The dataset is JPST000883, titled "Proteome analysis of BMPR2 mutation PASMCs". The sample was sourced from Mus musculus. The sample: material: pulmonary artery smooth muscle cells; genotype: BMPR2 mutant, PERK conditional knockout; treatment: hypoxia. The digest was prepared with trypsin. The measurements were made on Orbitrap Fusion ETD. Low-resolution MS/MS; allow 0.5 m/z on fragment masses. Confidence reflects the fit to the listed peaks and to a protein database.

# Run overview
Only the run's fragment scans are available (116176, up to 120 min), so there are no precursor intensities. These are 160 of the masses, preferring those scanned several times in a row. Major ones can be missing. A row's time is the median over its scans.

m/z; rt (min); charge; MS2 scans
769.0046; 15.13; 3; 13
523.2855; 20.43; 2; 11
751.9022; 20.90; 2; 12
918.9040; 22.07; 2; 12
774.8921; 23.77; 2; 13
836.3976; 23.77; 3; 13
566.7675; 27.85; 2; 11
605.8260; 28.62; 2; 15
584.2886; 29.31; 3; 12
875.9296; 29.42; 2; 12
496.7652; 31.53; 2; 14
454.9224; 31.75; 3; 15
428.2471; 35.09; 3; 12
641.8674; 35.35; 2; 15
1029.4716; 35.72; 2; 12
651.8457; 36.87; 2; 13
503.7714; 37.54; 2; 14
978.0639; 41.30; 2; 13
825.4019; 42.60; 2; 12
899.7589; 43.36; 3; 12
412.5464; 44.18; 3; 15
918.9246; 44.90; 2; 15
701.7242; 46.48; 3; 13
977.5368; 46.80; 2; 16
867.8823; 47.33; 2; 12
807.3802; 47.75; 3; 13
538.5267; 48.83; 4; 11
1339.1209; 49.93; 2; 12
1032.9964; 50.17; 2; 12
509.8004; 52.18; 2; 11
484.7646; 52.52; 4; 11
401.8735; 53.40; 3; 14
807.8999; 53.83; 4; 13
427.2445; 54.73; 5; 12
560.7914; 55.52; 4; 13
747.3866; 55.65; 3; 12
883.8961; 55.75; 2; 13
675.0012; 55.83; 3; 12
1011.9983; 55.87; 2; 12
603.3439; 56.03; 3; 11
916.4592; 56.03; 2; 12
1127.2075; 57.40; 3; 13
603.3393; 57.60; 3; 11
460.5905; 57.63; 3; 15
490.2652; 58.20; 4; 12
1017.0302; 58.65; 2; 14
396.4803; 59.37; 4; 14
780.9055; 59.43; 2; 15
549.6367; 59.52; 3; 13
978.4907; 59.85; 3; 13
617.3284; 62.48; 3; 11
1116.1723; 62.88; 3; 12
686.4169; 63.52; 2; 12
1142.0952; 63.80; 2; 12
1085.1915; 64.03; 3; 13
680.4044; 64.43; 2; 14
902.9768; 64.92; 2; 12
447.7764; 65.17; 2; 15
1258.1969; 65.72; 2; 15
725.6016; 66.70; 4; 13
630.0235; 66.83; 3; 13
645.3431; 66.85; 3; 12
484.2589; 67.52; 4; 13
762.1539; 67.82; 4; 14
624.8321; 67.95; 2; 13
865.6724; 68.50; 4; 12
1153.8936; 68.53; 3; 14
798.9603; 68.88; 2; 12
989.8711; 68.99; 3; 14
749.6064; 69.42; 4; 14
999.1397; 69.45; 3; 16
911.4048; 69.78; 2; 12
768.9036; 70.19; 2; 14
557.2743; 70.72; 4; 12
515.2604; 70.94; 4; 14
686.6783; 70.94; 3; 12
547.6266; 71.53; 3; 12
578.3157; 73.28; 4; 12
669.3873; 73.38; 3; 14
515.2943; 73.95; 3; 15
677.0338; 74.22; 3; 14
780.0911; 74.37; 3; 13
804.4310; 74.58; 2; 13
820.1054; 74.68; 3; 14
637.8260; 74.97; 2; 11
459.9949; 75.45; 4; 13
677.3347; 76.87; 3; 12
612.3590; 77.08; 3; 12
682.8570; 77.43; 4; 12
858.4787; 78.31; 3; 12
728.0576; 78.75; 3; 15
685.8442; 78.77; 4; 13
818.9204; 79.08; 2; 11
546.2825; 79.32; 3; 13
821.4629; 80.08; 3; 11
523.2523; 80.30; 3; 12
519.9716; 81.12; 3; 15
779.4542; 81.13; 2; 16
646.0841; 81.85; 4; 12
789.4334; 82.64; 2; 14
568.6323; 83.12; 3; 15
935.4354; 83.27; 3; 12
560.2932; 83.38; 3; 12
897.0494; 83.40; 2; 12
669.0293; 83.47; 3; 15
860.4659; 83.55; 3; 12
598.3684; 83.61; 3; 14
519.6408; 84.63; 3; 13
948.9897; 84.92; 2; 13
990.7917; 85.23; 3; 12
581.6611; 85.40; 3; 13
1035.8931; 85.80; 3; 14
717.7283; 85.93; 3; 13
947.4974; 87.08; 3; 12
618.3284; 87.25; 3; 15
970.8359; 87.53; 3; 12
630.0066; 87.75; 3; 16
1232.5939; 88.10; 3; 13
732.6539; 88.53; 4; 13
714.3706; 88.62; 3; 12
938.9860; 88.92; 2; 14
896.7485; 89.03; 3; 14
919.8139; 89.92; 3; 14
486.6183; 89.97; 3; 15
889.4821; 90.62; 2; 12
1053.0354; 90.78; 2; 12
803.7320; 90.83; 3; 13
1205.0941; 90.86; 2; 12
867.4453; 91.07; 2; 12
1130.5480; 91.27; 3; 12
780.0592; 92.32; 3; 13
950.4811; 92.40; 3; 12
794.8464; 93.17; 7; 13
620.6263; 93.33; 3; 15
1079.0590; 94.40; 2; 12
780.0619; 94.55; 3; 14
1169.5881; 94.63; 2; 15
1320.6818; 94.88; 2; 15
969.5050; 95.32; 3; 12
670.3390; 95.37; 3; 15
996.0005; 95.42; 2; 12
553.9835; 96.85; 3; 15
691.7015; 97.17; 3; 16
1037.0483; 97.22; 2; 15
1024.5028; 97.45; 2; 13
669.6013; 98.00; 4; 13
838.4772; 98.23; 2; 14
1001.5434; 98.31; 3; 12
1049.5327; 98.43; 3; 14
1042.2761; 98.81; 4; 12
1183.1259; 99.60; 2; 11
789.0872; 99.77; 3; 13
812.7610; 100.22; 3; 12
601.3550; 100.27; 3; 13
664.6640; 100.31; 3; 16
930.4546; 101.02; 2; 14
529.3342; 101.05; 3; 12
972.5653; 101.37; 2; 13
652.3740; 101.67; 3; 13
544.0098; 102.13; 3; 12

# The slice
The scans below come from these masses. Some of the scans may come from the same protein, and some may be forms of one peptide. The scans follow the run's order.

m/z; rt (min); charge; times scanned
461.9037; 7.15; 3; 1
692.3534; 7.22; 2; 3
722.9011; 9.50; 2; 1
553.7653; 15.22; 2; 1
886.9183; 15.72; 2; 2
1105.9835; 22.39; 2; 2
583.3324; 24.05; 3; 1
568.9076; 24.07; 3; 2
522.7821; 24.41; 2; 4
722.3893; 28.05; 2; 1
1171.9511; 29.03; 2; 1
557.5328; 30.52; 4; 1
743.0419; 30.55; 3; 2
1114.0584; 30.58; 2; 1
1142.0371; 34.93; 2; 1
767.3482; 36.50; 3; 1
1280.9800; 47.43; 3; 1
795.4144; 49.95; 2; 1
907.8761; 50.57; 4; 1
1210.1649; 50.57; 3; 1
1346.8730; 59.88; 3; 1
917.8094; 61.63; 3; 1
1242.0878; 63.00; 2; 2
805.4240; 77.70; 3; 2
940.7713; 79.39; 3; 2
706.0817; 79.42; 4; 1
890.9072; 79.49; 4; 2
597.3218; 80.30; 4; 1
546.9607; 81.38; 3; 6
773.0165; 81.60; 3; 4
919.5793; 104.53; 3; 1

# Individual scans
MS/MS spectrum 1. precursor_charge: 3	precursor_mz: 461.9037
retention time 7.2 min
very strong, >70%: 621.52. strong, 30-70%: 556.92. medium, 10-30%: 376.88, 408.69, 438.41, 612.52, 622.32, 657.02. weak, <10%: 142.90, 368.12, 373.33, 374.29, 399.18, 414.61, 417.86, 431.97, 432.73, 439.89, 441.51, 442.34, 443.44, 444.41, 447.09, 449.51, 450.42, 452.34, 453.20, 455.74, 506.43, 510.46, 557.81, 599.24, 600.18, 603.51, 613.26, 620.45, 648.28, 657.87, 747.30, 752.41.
Best match: AAETQQLKDHSR
Estimated probability: 99%
Not ruled out: n/a
Source protein: Solute carrier organic anion transporter family member 4A1 (Slco4a1, Q8K078)
Fragment annotation: {"373.33": "b4", "399.18": "y3", "408.69": "y10-H2O^3", "438.41": "y11^3", "506.43": "y8^2", "556.92": "y9^2", "612.52": "y10-H2O^2", "621.52": "y10^2", "657.02": "y11^2"}

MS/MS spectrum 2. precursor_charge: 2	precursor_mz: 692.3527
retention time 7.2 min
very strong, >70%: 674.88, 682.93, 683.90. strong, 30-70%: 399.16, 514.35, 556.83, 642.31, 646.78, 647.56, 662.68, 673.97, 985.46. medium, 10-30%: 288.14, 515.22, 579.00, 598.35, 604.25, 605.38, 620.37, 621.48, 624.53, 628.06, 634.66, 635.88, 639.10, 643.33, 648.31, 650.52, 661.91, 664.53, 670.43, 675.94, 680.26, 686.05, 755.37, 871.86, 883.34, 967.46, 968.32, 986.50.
Best match: AAETQQLKDHSR
Estimated probability: 99%
Not ruled out: n/a
Source protein: Solute carrier organic anion transporter family member 4A1 (Slco4a1, Q8K078)
Fragment annotation: {"399.16": "y3", "514.35": "y4", "515.22": "y4 isotope", "556.83": "y9^2", "605.38": "b11^2", "642.31": "y5", "643.33": "y5 isotope", "755.37": "y6", "883.34": "y7", "967.46": "b9-H2O", "985.46": "b9", "986.50": "b9 isotope"}

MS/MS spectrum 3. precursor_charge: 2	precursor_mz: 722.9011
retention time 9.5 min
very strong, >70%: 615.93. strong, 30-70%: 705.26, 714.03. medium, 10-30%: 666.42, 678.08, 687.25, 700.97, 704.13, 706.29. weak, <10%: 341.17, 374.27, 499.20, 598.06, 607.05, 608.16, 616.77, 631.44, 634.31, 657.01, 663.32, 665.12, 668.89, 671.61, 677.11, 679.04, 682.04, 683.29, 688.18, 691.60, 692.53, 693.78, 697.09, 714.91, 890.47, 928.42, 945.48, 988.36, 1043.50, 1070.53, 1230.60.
Best match: ITPQDKQTMVKR
Estimated probability: 99%
Not ruled out: n/a
Source protein: Sorting nexin-9 (Snx9, Q91VH2)
Fragment annotation: {"615.93": "y10^2", "634.31": "y5", "666.42": "b6-NH3 or y11^2", "683.29": "b6", "714.03": "precursor-H2O^2", "890.47": "y7", "1043.50": "b9", "1230.60": "y10"}

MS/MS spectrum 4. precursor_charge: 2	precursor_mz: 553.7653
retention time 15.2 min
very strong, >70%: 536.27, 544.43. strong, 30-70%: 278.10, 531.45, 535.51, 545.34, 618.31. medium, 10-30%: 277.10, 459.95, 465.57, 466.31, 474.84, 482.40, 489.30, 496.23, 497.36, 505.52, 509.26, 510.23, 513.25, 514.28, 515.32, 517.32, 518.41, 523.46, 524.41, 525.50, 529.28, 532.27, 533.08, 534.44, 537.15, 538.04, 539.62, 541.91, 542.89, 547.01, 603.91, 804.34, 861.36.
Best match: ASSGWGNATAGK
Estimated probability: 90%
Not ruled out: n/a
Source protein: Solute carrier organic anion transporter family member 4A1 (Slco4a1, Q8K078)
Fragment annotation: {"474.84": "y10^2", "489.30": "b5", "518.41": "y11^2", "544.43": "precursor-H2O^2", "618.31": "y7", "804.34": "y8", "861.36": "y9"}

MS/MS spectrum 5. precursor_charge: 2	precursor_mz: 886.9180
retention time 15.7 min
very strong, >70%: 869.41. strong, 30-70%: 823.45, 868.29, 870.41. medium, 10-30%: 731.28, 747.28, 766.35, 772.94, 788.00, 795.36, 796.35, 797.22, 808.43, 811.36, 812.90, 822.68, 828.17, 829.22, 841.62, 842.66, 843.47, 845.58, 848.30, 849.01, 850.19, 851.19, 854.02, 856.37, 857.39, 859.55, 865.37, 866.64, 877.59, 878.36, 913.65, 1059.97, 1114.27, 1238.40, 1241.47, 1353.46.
Best match: KYKDMNQFGEGEQAK
Estimated probability: 90%
Not ruled out: n/a
Source protein: Vigilin (Hdlbp, Q8VDJ3)
Fragment annotation: {"865.37": "y8", "1238.40": "y11", "1241.47": "b10", "1353.46": "y12"}

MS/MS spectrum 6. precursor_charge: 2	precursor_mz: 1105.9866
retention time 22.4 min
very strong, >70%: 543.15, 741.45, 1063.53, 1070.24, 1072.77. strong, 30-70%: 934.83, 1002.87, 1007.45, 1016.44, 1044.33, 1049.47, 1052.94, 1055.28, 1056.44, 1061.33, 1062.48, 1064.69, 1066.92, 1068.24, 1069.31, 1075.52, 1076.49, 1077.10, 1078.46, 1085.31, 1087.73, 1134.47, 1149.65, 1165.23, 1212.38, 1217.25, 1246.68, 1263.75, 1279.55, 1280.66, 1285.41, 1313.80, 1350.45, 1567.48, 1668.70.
Best match: HLFTSTSSATDSGC(cam)DTPPSSR
Estimated probability: 90%
Not ruled out: n/a
Source protein: Solute carrier organic anion transporter family member 4A1 (Slco4a1, Q8K078)
Fragment annotation: {"543.15": "y5", "1063.53": "y10", "1064.69": "y10 isotope", "1279.55": "y12", "1280.66": "y12 isotope", "1350.45": "y13", "1567.48": "b15", "1668.70": "b16"}

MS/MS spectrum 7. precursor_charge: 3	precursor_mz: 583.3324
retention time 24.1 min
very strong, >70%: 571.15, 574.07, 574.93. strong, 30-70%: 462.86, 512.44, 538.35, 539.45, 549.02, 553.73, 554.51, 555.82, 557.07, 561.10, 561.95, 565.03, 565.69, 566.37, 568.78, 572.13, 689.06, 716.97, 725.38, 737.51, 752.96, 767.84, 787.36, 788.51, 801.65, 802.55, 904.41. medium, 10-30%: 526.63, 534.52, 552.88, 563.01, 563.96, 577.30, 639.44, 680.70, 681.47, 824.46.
Best match: ITRSESLHVSHILQK
Estimated probability: 99%
Not ruled out: n/a
Source protein: Glia-derived nexin (Serpine2, Q07235)
Fragment annotation: {"462.86": "b8^2", "512.44": "b9^2", "555.82": "b10^2", "577.30": "precursor-H2O^3", "680.70": "b12^2 or y12-H2O^2", "725.38": "y6", "737.51": "b13^2", "767.84": "y13^2", "787.36": "b7", "801.65": "b14^2", "824.46": "y7"}

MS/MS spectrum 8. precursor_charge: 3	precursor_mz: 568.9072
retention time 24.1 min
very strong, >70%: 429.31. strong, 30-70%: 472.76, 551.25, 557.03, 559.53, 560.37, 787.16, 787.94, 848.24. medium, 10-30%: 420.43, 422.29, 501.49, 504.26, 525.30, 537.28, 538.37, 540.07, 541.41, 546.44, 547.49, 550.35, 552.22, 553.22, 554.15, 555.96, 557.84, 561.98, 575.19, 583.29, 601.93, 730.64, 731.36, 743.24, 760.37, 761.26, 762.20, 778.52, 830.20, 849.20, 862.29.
Best match: EEDEEESPGQAKDEL
Estimated probability: 99%
Not ruled out: n/a
Source protein: Calreticulin (Calr, P14211)
Fragment annotation: {"429.31": "y8^2", "472.76": "y9^2", "504.26": "y4", "537.28": "y10^2", "575.19": "y5", "601.93": "y11^2", "760.37": "y7", "761.26": "b6", "762.20": "b6 isotope", "787.16": "b14^2", "848.24": "b7", "849.20": "b7 isotope"}

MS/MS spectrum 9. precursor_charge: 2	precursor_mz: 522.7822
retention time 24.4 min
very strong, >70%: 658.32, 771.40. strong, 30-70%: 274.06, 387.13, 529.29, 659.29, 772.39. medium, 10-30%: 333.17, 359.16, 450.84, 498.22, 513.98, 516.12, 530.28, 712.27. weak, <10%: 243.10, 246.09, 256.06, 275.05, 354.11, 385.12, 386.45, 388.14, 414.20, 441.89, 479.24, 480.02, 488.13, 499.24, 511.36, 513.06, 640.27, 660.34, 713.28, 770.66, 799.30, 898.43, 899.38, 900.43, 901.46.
Best match: SGEIEPVSVK
Estimated probability: 99%
Not ruled out: n/a
Source protein: 10 kDa heat shock protein, mitochondrial (Hspe1, Q64433)
Fragment annotation: {"256.06": "b3-H2O", "274.06": "b3", "333.17": "y3", "359.16": "a4", "387.13": "b4", "388.14": "b4 isotope", "414.20": "y4-H2O", "450.84": "y8^2", "479.24": "y9^2", "488.13": "a5", "498.22": "b5-H2O", "499.24": "b5-H2O isotope", "511.36": "y5-H2O", "513.98": "precursor-H2O^2", "516.12": "b5", "529.29": "y5", "530.28": "y5 isotope", "640.27": "y6-H2O", "658.32": "y6", "659.29": "y6 isotope", "712.27": "b7", "713.28": "b7 isotope", "771.40": "y7", "772.39": "y7 isotope", "799.30": "b8", "898.43": "b9", "899.38": "b9 isotope", "900.43": "y8", "901.46": "y8 isotope"}

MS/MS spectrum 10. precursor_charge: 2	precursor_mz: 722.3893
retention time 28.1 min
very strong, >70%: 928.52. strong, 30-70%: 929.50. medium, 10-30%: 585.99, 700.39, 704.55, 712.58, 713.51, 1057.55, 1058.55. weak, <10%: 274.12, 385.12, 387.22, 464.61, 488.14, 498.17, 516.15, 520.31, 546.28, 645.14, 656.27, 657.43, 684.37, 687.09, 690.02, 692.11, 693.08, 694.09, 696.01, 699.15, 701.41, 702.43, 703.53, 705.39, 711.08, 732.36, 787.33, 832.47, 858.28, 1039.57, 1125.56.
Compared with scan 9, the neutral mass is about 399.21 Da heavier. Recurring here: that scan's b3, b4 and b5. Moved by the same mass: that scan's y3 to 732.36 (y7 here), y5 to 928.52 (y9 here), y6 to 1057.55 (y10 here).
Best match: SGEIEPVSVKVGDK
Estimated probability: 99%
Not ruled out: n/a
Source protein: 10 kDa heat shock protein, mitochondrial (Hspe1, Q64433)
Fragment annotation: {"274.12": "b3", "387.22": "b4", "488.14": "a5", "498.17": "b5-H2O", "516.15": "b5", "546.28": "y5", "585.99": "y11^2", "684.37": "a7", "713.51": "precursor-H2O^2", "732.36": "y7", "928.52": "y9", "929.50": "y9 isotope", "1039.57": "y10-H2O", "1057.55": "y10", "1058.55": "y10 isotope", "1125.56": "b11"}

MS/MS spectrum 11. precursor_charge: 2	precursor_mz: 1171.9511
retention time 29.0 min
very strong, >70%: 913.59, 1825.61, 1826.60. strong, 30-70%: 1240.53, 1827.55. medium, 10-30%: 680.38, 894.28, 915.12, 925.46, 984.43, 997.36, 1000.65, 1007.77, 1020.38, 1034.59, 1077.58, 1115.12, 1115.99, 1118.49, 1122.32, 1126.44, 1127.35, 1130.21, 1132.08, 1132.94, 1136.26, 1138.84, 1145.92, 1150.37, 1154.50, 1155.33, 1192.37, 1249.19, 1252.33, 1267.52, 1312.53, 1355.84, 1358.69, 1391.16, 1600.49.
Best match: SSTLEPEDEDDEEDEDTMTR
Estimated probability: 60%
Not ruled out: none of these - 40%
Source protein: Protein eva-1 homolog B (Eva1b, Q8K2Y3), if the peptide is right
Fragment annotation: {"913.59": "y15^2", "1034.59": "y17^2", "1240.53": "y10", "1825.61": "y15", "1826.60": "y15 isotope"}

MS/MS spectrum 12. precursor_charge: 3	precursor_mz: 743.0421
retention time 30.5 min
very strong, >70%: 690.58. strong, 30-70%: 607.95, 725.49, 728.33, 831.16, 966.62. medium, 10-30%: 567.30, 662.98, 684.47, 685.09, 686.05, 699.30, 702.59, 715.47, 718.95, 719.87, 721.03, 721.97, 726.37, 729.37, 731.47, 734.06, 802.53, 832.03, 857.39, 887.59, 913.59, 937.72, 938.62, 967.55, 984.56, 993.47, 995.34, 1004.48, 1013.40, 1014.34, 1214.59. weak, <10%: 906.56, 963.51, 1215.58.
Best match: SAHGTLGSSSQPLFEPQAEKR
Estimated probability: 99%
Not ruled out: n/a
Source protein: Solute carrier organic anion transporter family member 4A1 (Slco4a1, Q8K078)
Fragment annotation: {"567.30": "b6", "607.95": "y10^2", "686.05": "b14^2", "690.58": "y19^3", "715.47": "y12^2", "728.33": "y6", "729.37": "y6 isotope", "802.53": "y14^2", "831.16": "y15^2", "857.39": "y7", "887.59": "y16^2", "966.62": "y18^2", "1004.48": "y8", "1013.40": "b11", "1014.34": "b11 isotope", "1214.59": "y10", "1215.58": "y10 isotope"}

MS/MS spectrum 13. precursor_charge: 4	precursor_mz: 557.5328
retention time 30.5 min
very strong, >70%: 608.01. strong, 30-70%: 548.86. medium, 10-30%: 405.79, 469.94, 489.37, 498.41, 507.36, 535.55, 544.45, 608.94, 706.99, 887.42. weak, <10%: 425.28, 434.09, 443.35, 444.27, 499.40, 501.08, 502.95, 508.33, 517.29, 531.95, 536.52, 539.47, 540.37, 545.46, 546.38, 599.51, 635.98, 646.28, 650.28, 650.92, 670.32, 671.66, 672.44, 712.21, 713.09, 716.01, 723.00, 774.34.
Best match: SAHGTLGSSSQPLFEPQAEKR
Estimated probability: 90%
Not ruled out: n/a
Source protein: Solute carrier organic anion transporter family member 4A1 (Slco4a1, Q8K078)
Fragment annotation: {"405.79": "y10^3", "443.35": "b10^2", "498.41": "b11-H2O^2", "507.36": "b11^2", "535.55": "y14^3", "608.01": "y10^2", "887.42": "y16^2"}

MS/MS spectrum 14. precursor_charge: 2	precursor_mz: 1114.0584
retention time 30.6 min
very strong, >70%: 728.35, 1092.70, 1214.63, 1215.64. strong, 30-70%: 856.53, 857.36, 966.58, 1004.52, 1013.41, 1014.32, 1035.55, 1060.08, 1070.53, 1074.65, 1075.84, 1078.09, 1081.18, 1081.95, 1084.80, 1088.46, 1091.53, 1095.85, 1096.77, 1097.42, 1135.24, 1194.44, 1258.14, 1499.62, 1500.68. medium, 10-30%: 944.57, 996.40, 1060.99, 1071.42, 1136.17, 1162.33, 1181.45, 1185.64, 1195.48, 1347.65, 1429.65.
Same neutral mass as scan 12, at another charge and at about the same time. Shared peaks include that scan's b11, y6, y7, y8, y10 and y18^2.
Best match: SAHGTLGSSSQPLFEPQAEKR
Estimated probability: 90%
Not ruled out: n/a
Source protein: Solute carrier organic anion transporter family member 4A1 (Slco4a1, Q8K078)
Fragment annotation: {"728.35": "y6", "857.36": "y7", "966.58": "y18^2", "996.40": "b11-NH3", "1004.52": "y8", "1013.41": "b11", "1014.32": "b11 isotope", "1070.53": "y20^2", "1214.63": "y10", "1215.64": "y10 isotope", "1429.65": "y12", "1499.62": "b15", "1500.68": "b15 isotope"}

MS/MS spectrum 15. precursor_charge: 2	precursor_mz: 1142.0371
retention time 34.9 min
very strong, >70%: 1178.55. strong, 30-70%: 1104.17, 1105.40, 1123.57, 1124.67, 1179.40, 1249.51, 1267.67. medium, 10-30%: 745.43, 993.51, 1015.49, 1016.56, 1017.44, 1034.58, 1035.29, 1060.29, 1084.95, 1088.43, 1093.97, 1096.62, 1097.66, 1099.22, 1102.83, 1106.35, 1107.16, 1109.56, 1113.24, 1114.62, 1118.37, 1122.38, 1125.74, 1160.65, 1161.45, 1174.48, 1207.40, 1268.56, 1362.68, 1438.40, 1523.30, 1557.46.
Best match: NTGGKGGDYALAPGSQSSEMSLR
Estimated probability: 60%
Not ruled out: none of these - 40%
Source protein: H-2 class I histocompatibility antigen, D-B alpha chain (H2-D1, P01899) (or a close relative), if the peptide is right
Fragment annotation: {"1017.44": "b11-NH3", "1034.58": "b11", "1084.95": "y22^2", "1088.43": "b12-NH3", "1105.40": "b12", "1106.35": "b12 isotope", "1178.55": "y11", "1179.40": "y11 isotope", "1249.51": "y12", "1362.68": "y13"}

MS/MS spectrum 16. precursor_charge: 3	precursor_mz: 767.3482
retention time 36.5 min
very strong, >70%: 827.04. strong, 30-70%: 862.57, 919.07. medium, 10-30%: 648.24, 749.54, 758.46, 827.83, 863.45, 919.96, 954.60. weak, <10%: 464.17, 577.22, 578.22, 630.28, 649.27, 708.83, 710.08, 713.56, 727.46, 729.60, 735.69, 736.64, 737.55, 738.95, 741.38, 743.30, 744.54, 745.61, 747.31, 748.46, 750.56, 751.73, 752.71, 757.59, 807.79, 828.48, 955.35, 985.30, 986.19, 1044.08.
Best match: GGDYALAPGSQSSEMSLRDC(cam)KA
Estimated probability: 90%
Not ruled out: n/a
Source protein: H-2 class I histocompatibility antigen, D-B alpha chain (H2-D1, P01899) (or a close relative)
Fragment annotation: {"464.17": "b5", "577.22": "b6", "578.22": "b6 isotope", "630.28": "b7-H2O", "648.24": "b7", "649.27": "y5", "827.04": "y15^2", "862.57": "y16^2", "919.07": "y17^2", "954.60": "y18^2"}

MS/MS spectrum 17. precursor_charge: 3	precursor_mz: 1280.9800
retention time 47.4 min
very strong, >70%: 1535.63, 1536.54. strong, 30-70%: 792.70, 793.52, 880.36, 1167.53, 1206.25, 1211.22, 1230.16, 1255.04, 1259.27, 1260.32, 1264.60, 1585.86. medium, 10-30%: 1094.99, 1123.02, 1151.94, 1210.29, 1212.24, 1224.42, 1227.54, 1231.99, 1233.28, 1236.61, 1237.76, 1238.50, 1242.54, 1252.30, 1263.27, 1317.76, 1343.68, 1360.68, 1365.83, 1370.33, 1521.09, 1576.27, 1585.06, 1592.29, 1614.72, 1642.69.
Best match: unassigned

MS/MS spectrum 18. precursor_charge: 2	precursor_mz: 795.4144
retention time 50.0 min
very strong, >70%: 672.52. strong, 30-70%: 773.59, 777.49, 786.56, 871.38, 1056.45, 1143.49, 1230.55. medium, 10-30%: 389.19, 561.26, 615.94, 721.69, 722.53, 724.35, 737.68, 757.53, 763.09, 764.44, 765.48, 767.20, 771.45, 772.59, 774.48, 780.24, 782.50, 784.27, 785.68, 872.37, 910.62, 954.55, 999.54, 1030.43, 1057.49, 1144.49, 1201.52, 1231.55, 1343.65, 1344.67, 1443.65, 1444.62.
Best match: FVLSSGKFYGDLEK
Estimated probability: 99%
Not ruled out: n/a
Source protein: Calreticulin (Calr, P14211)
Fragment annotation: {"389.19": "y3", "561.26": "y5", "615.94": "y11^2", "672.52": "y12^2", "724.35": "y6", "786.56": "precursor-H2O^2", "871.38": "y7", "872.37": "y7 isotope", "999.54": "y8", "1056.45": "y9", "1057.49": "y9 isotope", "1143.49": "y10", "1144.49": "y10 isotope", "1201.52": "b11", "1230.55": "y11", "1231.55": "y11 isotope", "1343.65": "y12", "1344.67": "y12 isotope", "1443.65": "b13", "1444.62": "b13 isotope"}

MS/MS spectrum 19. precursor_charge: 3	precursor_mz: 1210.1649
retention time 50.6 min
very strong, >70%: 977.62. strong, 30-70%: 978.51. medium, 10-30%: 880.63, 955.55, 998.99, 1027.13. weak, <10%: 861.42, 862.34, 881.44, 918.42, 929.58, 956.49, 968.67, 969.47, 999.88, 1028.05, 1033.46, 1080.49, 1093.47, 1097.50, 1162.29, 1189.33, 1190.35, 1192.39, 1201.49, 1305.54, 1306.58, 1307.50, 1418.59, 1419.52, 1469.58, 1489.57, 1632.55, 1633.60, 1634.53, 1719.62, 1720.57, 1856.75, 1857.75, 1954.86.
Best match: HYSPLC(cam)GSDGTMYYSPC(cam)YAGC(cam)PADAETDLGGQK
Estimated probability: 90%
Not ruled out: n/a
Source protein: Solute carrier organic anion transporter family member 4A1 (Slco4a1, Q8K078)
Fragment annotation: {"918.42": "y9", "955.55": "y18^2", "998.99": "y19^2", "1033.46": "y10", "1080.49": "y20^2", "1201.49": "y12", "1306.58": "y24^2 or b12", "1418.59": "y14", "1419.52": "y14 isotope", "1469.58": "b13", "1489.57": "y15", "1632.55": "b14", "1633.60": "b14 isotope", "1719.62": "b15", "1720.57": "b15 isotope"}

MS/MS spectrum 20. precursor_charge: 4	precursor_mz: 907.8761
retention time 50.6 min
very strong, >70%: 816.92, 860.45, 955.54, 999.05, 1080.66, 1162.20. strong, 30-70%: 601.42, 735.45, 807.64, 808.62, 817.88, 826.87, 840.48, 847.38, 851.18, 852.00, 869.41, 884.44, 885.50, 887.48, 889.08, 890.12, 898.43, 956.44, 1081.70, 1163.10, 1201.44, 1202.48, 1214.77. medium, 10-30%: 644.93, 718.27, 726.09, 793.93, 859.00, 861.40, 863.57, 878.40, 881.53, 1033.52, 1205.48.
Same neutral mass as scan 19, in a different charge state and at about the same time. Recurring here: scan 19's y10, y12, y18^2, y19^2 and y20^2.
Best match: HYSPLC(cam)GSDGTMYYSPC(cam)YAGC(cam)PADAETDLGGQK
Estimated probability: 90%
Not ruled out: n/a
Source protein: Solute carrier organic anion transporter family member 4A1 (Slco4a1, Q8K078)
Fragment annotation: {"644.93": "b12-H2O^2", "718.27": "y7", "735.45": "b13^2", "816.92": "b14^2", "826.87": "y16^2", "847.38": "y8", "860.45": "b15^2", "955.54": "y18^2", "999.05": "y19^2", "1033.52": "y10", "1080.66": "y20^2", "1162.20": "y21^2", "1201.44": "y12", "1202.48": "y12 isotope", "1205.48": "b21-H2O^2", "1214.77": "b21^2"}

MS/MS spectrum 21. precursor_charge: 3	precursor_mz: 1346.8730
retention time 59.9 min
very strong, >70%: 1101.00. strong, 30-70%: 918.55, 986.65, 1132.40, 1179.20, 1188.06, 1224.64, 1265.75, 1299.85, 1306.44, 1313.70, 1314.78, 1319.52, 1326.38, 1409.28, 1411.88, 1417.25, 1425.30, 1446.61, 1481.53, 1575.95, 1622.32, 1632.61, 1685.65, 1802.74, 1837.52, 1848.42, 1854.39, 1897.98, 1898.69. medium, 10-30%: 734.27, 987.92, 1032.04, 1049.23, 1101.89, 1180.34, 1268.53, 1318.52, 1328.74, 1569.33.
Best match: NSSANNWDTGFGHPQAYQGPATGDDDEWDEDWDDPK as its M+1 isotope
Estimated probability: 55%
Not ruled out: none of these - 45%
Source protein: Sorting nexin-9 (Snx9, Q91VH2), if the peptide is right
Fragment annotation: {"734.27": "b14-H2O^2", "1032.04": "y18^2", "1101.00": "b21^2", "1417.25": "b27^2", "1632.61": "y29^2 or b30^2", "1837.52": "y15", "1897.98": "b34^2"}

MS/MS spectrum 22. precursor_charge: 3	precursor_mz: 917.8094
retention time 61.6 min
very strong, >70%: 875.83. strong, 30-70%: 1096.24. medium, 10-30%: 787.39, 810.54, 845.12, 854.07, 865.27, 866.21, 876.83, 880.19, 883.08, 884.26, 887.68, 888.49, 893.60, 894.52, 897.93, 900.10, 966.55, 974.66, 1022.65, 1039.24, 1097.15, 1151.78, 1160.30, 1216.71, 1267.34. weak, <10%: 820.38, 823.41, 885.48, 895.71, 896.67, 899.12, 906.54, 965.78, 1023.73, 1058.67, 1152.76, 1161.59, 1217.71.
Best match: FATLQNELQSSLDVQKESSGVTTLR
Estimated probability: 90%
Not ruled out: n/a
Source protein: Solute carrier family 53 member 1 (Xpr1, Q9Z0U0)
Fragment annotation: {"787.39": "b7-NH3", "810.54": "y15^2", "820.38": "y8", "854.07": "y16^2", "966.55": "b17^2", "974.66": "y18^2", "1039.24": "y19^2", "1096.24": "y20^2", "1160.30": "y21^2", "1216.71": "y22^2", "1267.34": "y23^2"}

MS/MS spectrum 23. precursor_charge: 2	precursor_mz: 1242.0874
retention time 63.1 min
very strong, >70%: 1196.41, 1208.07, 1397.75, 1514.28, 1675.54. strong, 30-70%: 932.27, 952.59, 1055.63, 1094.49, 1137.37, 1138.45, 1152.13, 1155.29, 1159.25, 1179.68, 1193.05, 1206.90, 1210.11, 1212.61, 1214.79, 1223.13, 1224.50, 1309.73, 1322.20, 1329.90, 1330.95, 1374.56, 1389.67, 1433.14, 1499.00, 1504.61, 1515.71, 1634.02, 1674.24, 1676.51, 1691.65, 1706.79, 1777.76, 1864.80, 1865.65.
Best match: EVQYVSSGPQNSLC(cam)GWQAFTPK
Estimated probability: 60%
Not ruled out: none of these - 40%
Source protein: Solute carrier organic anion transporter family member 4A1 (Slco4a1, Q8K078), if the peptide is right
Fragment annotation: {"1094.49": "y9", "1389.67": "b13", "1634.02": "y14", "1777.76": "y16", "1864.80": "y17"}

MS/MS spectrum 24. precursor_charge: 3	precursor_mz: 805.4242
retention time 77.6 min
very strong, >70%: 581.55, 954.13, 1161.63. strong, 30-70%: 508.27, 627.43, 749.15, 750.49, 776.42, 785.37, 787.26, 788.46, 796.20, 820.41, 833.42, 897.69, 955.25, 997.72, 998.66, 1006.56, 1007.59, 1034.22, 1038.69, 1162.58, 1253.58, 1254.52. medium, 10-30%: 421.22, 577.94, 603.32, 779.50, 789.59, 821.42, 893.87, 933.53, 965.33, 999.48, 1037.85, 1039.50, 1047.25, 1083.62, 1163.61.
Best match: TFVAGDGKSYQVPMLAQLSVFR
Estimated probability: 99%
Not ruled out: n/a
Source protein: Glia-derived nexin (Serpine2, Q07235)
Fragment annotation: {"421.22": "y3", "508.27": "y4", "577.94": "b11^2", "581.55": "y10^2", "603.32": "y5-H2O", "627.43": "b12^2", "776.42": "y13^2 or b8", "820.41": "y7", "821.42": "y7 isotope", "833.42": "b16^2", "897.69": "b17^2", "933.53": "y8", "954.13": "b18^2", "997.72": "b19^2", "1034.22": "y19^2", "1047.25": "b20^2", "1083.62": "y20^2", "1161.63": "y10", "1162.58": "y10 isotope", "1253.58": "b12", "1254.52": "b12 isotope"}

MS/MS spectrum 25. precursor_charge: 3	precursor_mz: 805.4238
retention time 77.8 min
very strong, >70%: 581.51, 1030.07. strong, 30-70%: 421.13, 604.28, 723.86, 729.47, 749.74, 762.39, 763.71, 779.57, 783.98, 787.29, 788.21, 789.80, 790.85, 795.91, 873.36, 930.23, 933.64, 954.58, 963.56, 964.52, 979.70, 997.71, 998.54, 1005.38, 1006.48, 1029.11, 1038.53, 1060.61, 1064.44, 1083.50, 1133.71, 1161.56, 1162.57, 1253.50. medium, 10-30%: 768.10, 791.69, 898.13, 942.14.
Same precursor as scan 24 and at about the same time. The peaks in common include that scan's b12, b19^2, y3, y8, y10 and y20^2.
Best match: TFVAGDGKSYQVPMLAQLSVFR
Estimated probability: 90%
Not ruled out: n/a
Source protein: Glia-derived nexin (Serpine2, Q07235)
Fragment annotation: {"421.13": "y3", "768.10": "y13-NH3^2", "933.64": "y8", "997.71": "b19^2", "1064.44": "y9", "1083.50": "y20^2", "1161.56": "y10", "1162.57": "y10 isotope", "1253.50": "b12"}

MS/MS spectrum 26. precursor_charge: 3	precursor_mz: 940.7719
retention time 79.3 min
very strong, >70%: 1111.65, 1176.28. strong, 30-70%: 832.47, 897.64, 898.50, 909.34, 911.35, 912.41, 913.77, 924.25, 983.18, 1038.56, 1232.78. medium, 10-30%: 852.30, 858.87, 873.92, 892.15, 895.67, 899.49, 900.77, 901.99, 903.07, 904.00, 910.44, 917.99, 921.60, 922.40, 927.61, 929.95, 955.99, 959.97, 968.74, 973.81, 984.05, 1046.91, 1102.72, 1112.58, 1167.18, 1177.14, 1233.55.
Best match: IGGELEEQAVMLDDFSHELESTQSR
Estimated probability: 90%
Not ruled out: n/a
Source protein: Syntaxin-6 (Stx6, Q9JKK1)
Fragment annotation: {"832.47": "y14^2", "927.61": "b9 or b17-H2O^2", "983.18": "y17^2", "1046.91": "y18^2", "1111.65": "y19^2", "1176.28": "y20^2", "1232.78": "y21^2"}

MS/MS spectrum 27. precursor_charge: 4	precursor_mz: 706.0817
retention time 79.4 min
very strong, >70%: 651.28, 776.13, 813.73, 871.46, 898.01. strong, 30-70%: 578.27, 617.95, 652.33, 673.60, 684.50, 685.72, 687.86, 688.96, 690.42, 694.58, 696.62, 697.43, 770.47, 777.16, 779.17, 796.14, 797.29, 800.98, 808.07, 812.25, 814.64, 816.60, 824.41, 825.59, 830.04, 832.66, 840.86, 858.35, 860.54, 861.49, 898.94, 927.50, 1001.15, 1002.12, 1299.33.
Best match: IGGELEEQAVMLDDFSHELESTQSR as its M+1 isotope
Estimated probability: 90%
Not ruled out: n/a
Source protein: Syntaxin-6 (Stx6, Q9JKK1)
Fragment annotation: {"578.27": "y5", "776.13": "y13^2", "824.41": "b15^2", "832.66": "y14^2", "898.01": "y15^2", "927.50": "b9", "1001.15": "b18^2"}

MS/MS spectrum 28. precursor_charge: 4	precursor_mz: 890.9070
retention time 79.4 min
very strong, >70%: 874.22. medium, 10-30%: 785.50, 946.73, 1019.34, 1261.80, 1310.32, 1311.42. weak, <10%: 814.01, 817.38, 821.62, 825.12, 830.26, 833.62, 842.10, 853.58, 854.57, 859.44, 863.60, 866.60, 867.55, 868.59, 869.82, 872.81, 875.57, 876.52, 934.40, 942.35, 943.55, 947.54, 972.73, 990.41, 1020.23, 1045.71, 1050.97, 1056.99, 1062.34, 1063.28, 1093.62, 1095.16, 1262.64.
Best match: FMVQSMFAPPDTSDMEAVWKEAKPEDLMDSK
Estimated probability: 90%
Not ruled out: n/a
Source protein: Vesicle-associated membrane protein-associated protein B (Vapb, Q9QY76)
Fragment annotation: {"874.22": "y15^2", "942.35": "b8", "946.73": "y25^3", "1019.34": "y27^3", "1261.80": "y22^2", "1310.32": "y23^2"}

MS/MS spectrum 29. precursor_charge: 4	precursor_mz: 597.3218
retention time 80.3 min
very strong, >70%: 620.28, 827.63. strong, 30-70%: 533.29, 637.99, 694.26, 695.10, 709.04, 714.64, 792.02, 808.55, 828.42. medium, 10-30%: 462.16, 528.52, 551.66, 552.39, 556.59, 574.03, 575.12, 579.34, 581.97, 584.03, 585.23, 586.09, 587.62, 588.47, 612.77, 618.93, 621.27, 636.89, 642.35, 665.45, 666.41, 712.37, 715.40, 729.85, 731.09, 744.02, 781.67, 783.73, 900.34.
Best match: IMVANIEEVLQRGEALSALDSK
Estimated probability: 99%
Not ruled out: n/a
Source protein: Vesicle-trafficking protein SEC22b (Sec22b, O08547)
Fragment annotation: {"462.16": "y4", "533.29": "y5", "574.03": "y11^2", "620.28": "y6", "621.27": "y6 isotope", "637.99": "y12^2", "642.35": "b6", "694.26": "y13^2", "744.02": "y14^2", "792.02": "b14^2", "808.55": "y15^2", "827.63": "b15^2", "900.34": "b8"}

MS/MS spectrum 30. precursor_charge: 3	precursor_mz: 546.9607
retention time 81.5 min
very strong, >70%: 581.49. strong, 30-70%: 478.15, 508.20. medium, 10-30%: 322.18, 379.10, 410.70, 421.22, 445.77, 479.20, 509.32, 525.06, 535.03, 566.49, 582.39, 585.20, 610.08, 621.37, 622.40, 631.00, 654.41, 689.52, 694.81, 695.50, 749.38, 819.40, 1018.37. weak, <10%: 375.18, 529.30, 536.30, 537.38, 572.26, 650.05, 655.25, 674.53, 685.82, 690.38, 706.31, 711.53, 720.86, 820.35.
Compared with scan 25, the neutral mass is about 775.39 Da lighter. Shared peaks include that scan's y3. Moved by the same mass, divided by the ion's charge: that scan's b12 to 478.15 (b4 here), b19^2 to 610.08 (b11^2 here).
Best match: SYQVPMLAQLSVFR
Estimated probability: 99%
Not ruled out: n/a
Source protein: Glia-derived nexin (Serpine2, Q07235)
Fragment annotation: {"322.18": "y2", "375.18": "y6^2", "379.10": "b3", "410.70": "y7^2 or b7^2", "421.22": "y3", "445.77": "b8^2", "478.15": "b4", "479.20": "b4 isotope", "508.20": "y4", "509.32": "y4 isotope", "566.49": "b10^2", "581.49": "y10^2", "610.08": "b11^2", "621.37": "y5", "622.40": "y5 isotope", "631.00": "y11^2", "694.81": "y12^2", "706.31": "b6", "749.38": "y6", "819.40": "b7", "1018.37": "b9"}

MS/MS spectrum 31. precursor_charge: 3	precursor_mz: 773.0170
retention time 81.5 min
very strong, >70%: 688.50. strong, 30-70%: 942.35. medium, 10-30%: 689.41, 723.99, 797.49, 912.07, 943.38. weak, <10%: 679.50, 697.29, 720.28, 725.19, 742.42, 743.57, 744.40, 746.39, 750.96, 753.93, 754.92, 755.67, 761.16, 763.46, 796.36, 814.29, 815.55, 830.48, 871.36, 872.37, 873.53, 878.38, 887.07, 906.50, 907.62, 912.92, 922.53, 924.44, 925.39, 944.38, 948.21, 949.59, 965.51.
Best match: FMVQSMFAPPDTSDMEAVWK
Estimated probability: 90%
Not ruled out: n/a
Source protein: Vesicle-associated membrane protein-associated protein B (Vapb, Q9QY76)
Fragment annotation: {"679.50": "y12-H2O^2", "688.50": "y12^2", "723.99": "y13^2", "763.46": "y6", "797.49": "y14^2", "871.36": "b7", "872.37": "b7 isotope", "878.38": "y7", "942.35": "b8", "965.51": "y8"}

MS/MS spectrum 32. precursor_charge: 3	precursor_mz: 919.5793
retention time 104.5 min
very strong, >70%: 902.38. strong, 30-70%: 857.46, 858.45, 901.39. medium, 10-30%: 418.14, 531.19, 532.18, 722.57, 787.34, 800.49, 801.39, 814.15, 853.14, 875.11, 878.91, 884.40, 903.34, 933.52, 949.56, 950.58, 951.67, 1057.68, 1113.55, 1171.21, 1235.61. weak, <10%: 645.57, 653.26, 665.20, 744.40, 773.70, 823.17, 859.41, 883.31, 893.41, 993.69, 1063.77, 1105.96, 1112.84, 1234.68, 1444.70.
Best match: SSVPVVGIVLGLLLVVVAIAGGVLLWGR
Estimated probability: 90%
Not ruled out: n/a
Source protein: IgG receptor FcRn large subunit p51 (Fcgrt, Q61559)
Fragment annotation: {"418.14": "y3", "531.19": "y4", "773.70": "b16^2", "800.49": "y7", "814.15": "b17-H2O^2", "823.17": "b17^2", "857.46": "y8", "875.11": "y17^2", "933.52": "b10-H2O", "950.58": "b20^2", "951.67": "b10 or y19-NH3^2", "1113.55": "b24^2", "1234.68": "b13"}

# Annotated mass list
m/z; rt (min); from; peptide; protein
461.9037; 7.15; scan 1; AAETQQLKDHSR; Slco4a1
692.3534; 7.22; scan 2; AAETQQLKDHSR; Slco4a1
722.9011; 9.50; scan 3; ITPQDKQTMVKR; Snx9
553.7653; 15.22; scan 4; ASSGWGNATAGK; Slco4a1
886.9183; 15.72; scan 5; KYKDMNQFGEGEQAK; Hdlbp
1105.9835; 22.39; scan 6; HLFTSTSSATDSGC(cam)DTPPSSR; Slco4a1
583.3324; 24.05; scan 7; ITRSESLHVSHILQK; Serpine2
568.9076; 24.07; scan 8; EEDEEESPGQAKDEL; Calr
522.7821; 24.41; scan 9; SGEIEPVSVK; Hspe1
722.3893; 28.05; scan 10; SGEIEPVSVKVGDK; Hspe1
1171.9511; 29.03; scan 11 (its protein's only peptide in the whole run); SSTLEPEDEDDEEDEDTMTR (uncertain); Eva1b, if the peptide is right (rests on one peptide)
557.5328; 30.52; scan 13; SAHGTLGSSSQPLFEPQAEKR; Slco4a1
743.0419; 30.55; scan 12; SAHGTLGSSSQPLFEPQAEKR; Slco4a1
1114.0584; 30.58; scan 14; SAHGTLGSSSQPLFEPQAEKR; Slco4a1
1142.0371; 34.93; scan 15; NTGGKGGDYALAPGSQSSEMSLR (uncertain); H2-D1 (or a close relative), if the peptide is right
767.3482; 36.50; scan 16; GGDYALAPGSQSSEMSLRDC(cam)KA; H2-D1 (or a close relative)
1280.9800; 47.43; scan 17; unassigned; -
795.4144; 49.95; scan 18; FVLSSGKFYGDLEK; Calr
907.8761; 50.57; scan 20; HYSPLC(cam)GSDGTMYYSPC(cam)YAGC(cam)PADAETDLGGQK; Slco4a1
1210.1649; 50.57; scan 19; HYSPLC(cam)GSDGTMYYSPC(cam)YAGC(cam)PADAETDLGGQK; Slco4a1
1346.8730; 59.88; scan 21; NSSANNWDTGFGHPQAYQGPATGDDDEWDEDWDDPK as its M+1 isotope (uncertain); Snx9, if the peptide is right
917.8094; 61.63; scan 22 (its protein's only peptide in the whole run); FATLQNELQSSLDVQKESSGVTTLR; Xpr1 (rests on one peptide)
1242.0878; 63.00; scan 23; EVQYVSSGPQNSLC(cam)GWQAFTPK (uncertain); Slco4a1, if the peptide is right
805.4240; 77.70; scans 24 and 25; TFVAGDGKSYQVPMLAQLSVFR; Serpine2
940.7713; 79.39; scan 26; IGGELEEQAVMLDDFSHELESTQSR; Stx6
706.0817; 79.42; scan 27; IGGELEEQAVMLDDFSHELESTQSR as its M+1 isotope; Stx6
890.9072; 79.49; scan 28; FMVQSMFAPPDTSDMEAVWKEAKPEDLMDSK; Vapb
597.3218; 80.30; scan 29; IMVANIEEVLQRGEALSALDSK; Sec22b
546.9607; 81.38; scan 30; SYQVPMLAQLSVFR; Serpine2
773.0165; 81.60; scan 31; FMVQSMFAPPDTSDMEAVWK; Vapb
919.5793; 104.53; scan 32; SSVPVVGIVLGLLLVVVAIAGGVLLWGR; Fcgrt

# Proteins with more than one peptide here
- Scans 1, 2, 4, 6, 12, 13, 14, 19 and 20: 5 peptides of Solute carrier organic anion transporter family member 4A1 (Slco4a1, Q8K078). These scans cover residues 17-37, 45-65, 348-359, 516-548 and 560-571 of its 723 residues. Scan 23 may belong here too.
- Scans 7, 24, 25 and 30: 3 peptides of Glia-derived nexin (Serpine2, Q07235). These scans cover residues 206-227 and 327-341 of its 397 residues.
- Scans 8 and 18: 2 peptides of Calreticulin (Calr, P14211). These scans cover residues 49-62 and 402-416 of its 416 residues.
- Scans 9 and 10: 2 peptides of 10 kDa heat shock protein, mitochondrial (Hspe1, Q64433). These scans cover residues 57-70 of its 102 residues.
- Scans 28 and 31: 2 peptides of Vesicle-associated membrane protein-associated protein B (Vapb, Q9QY76). These scans cover residues 88-118 of its 243 residues.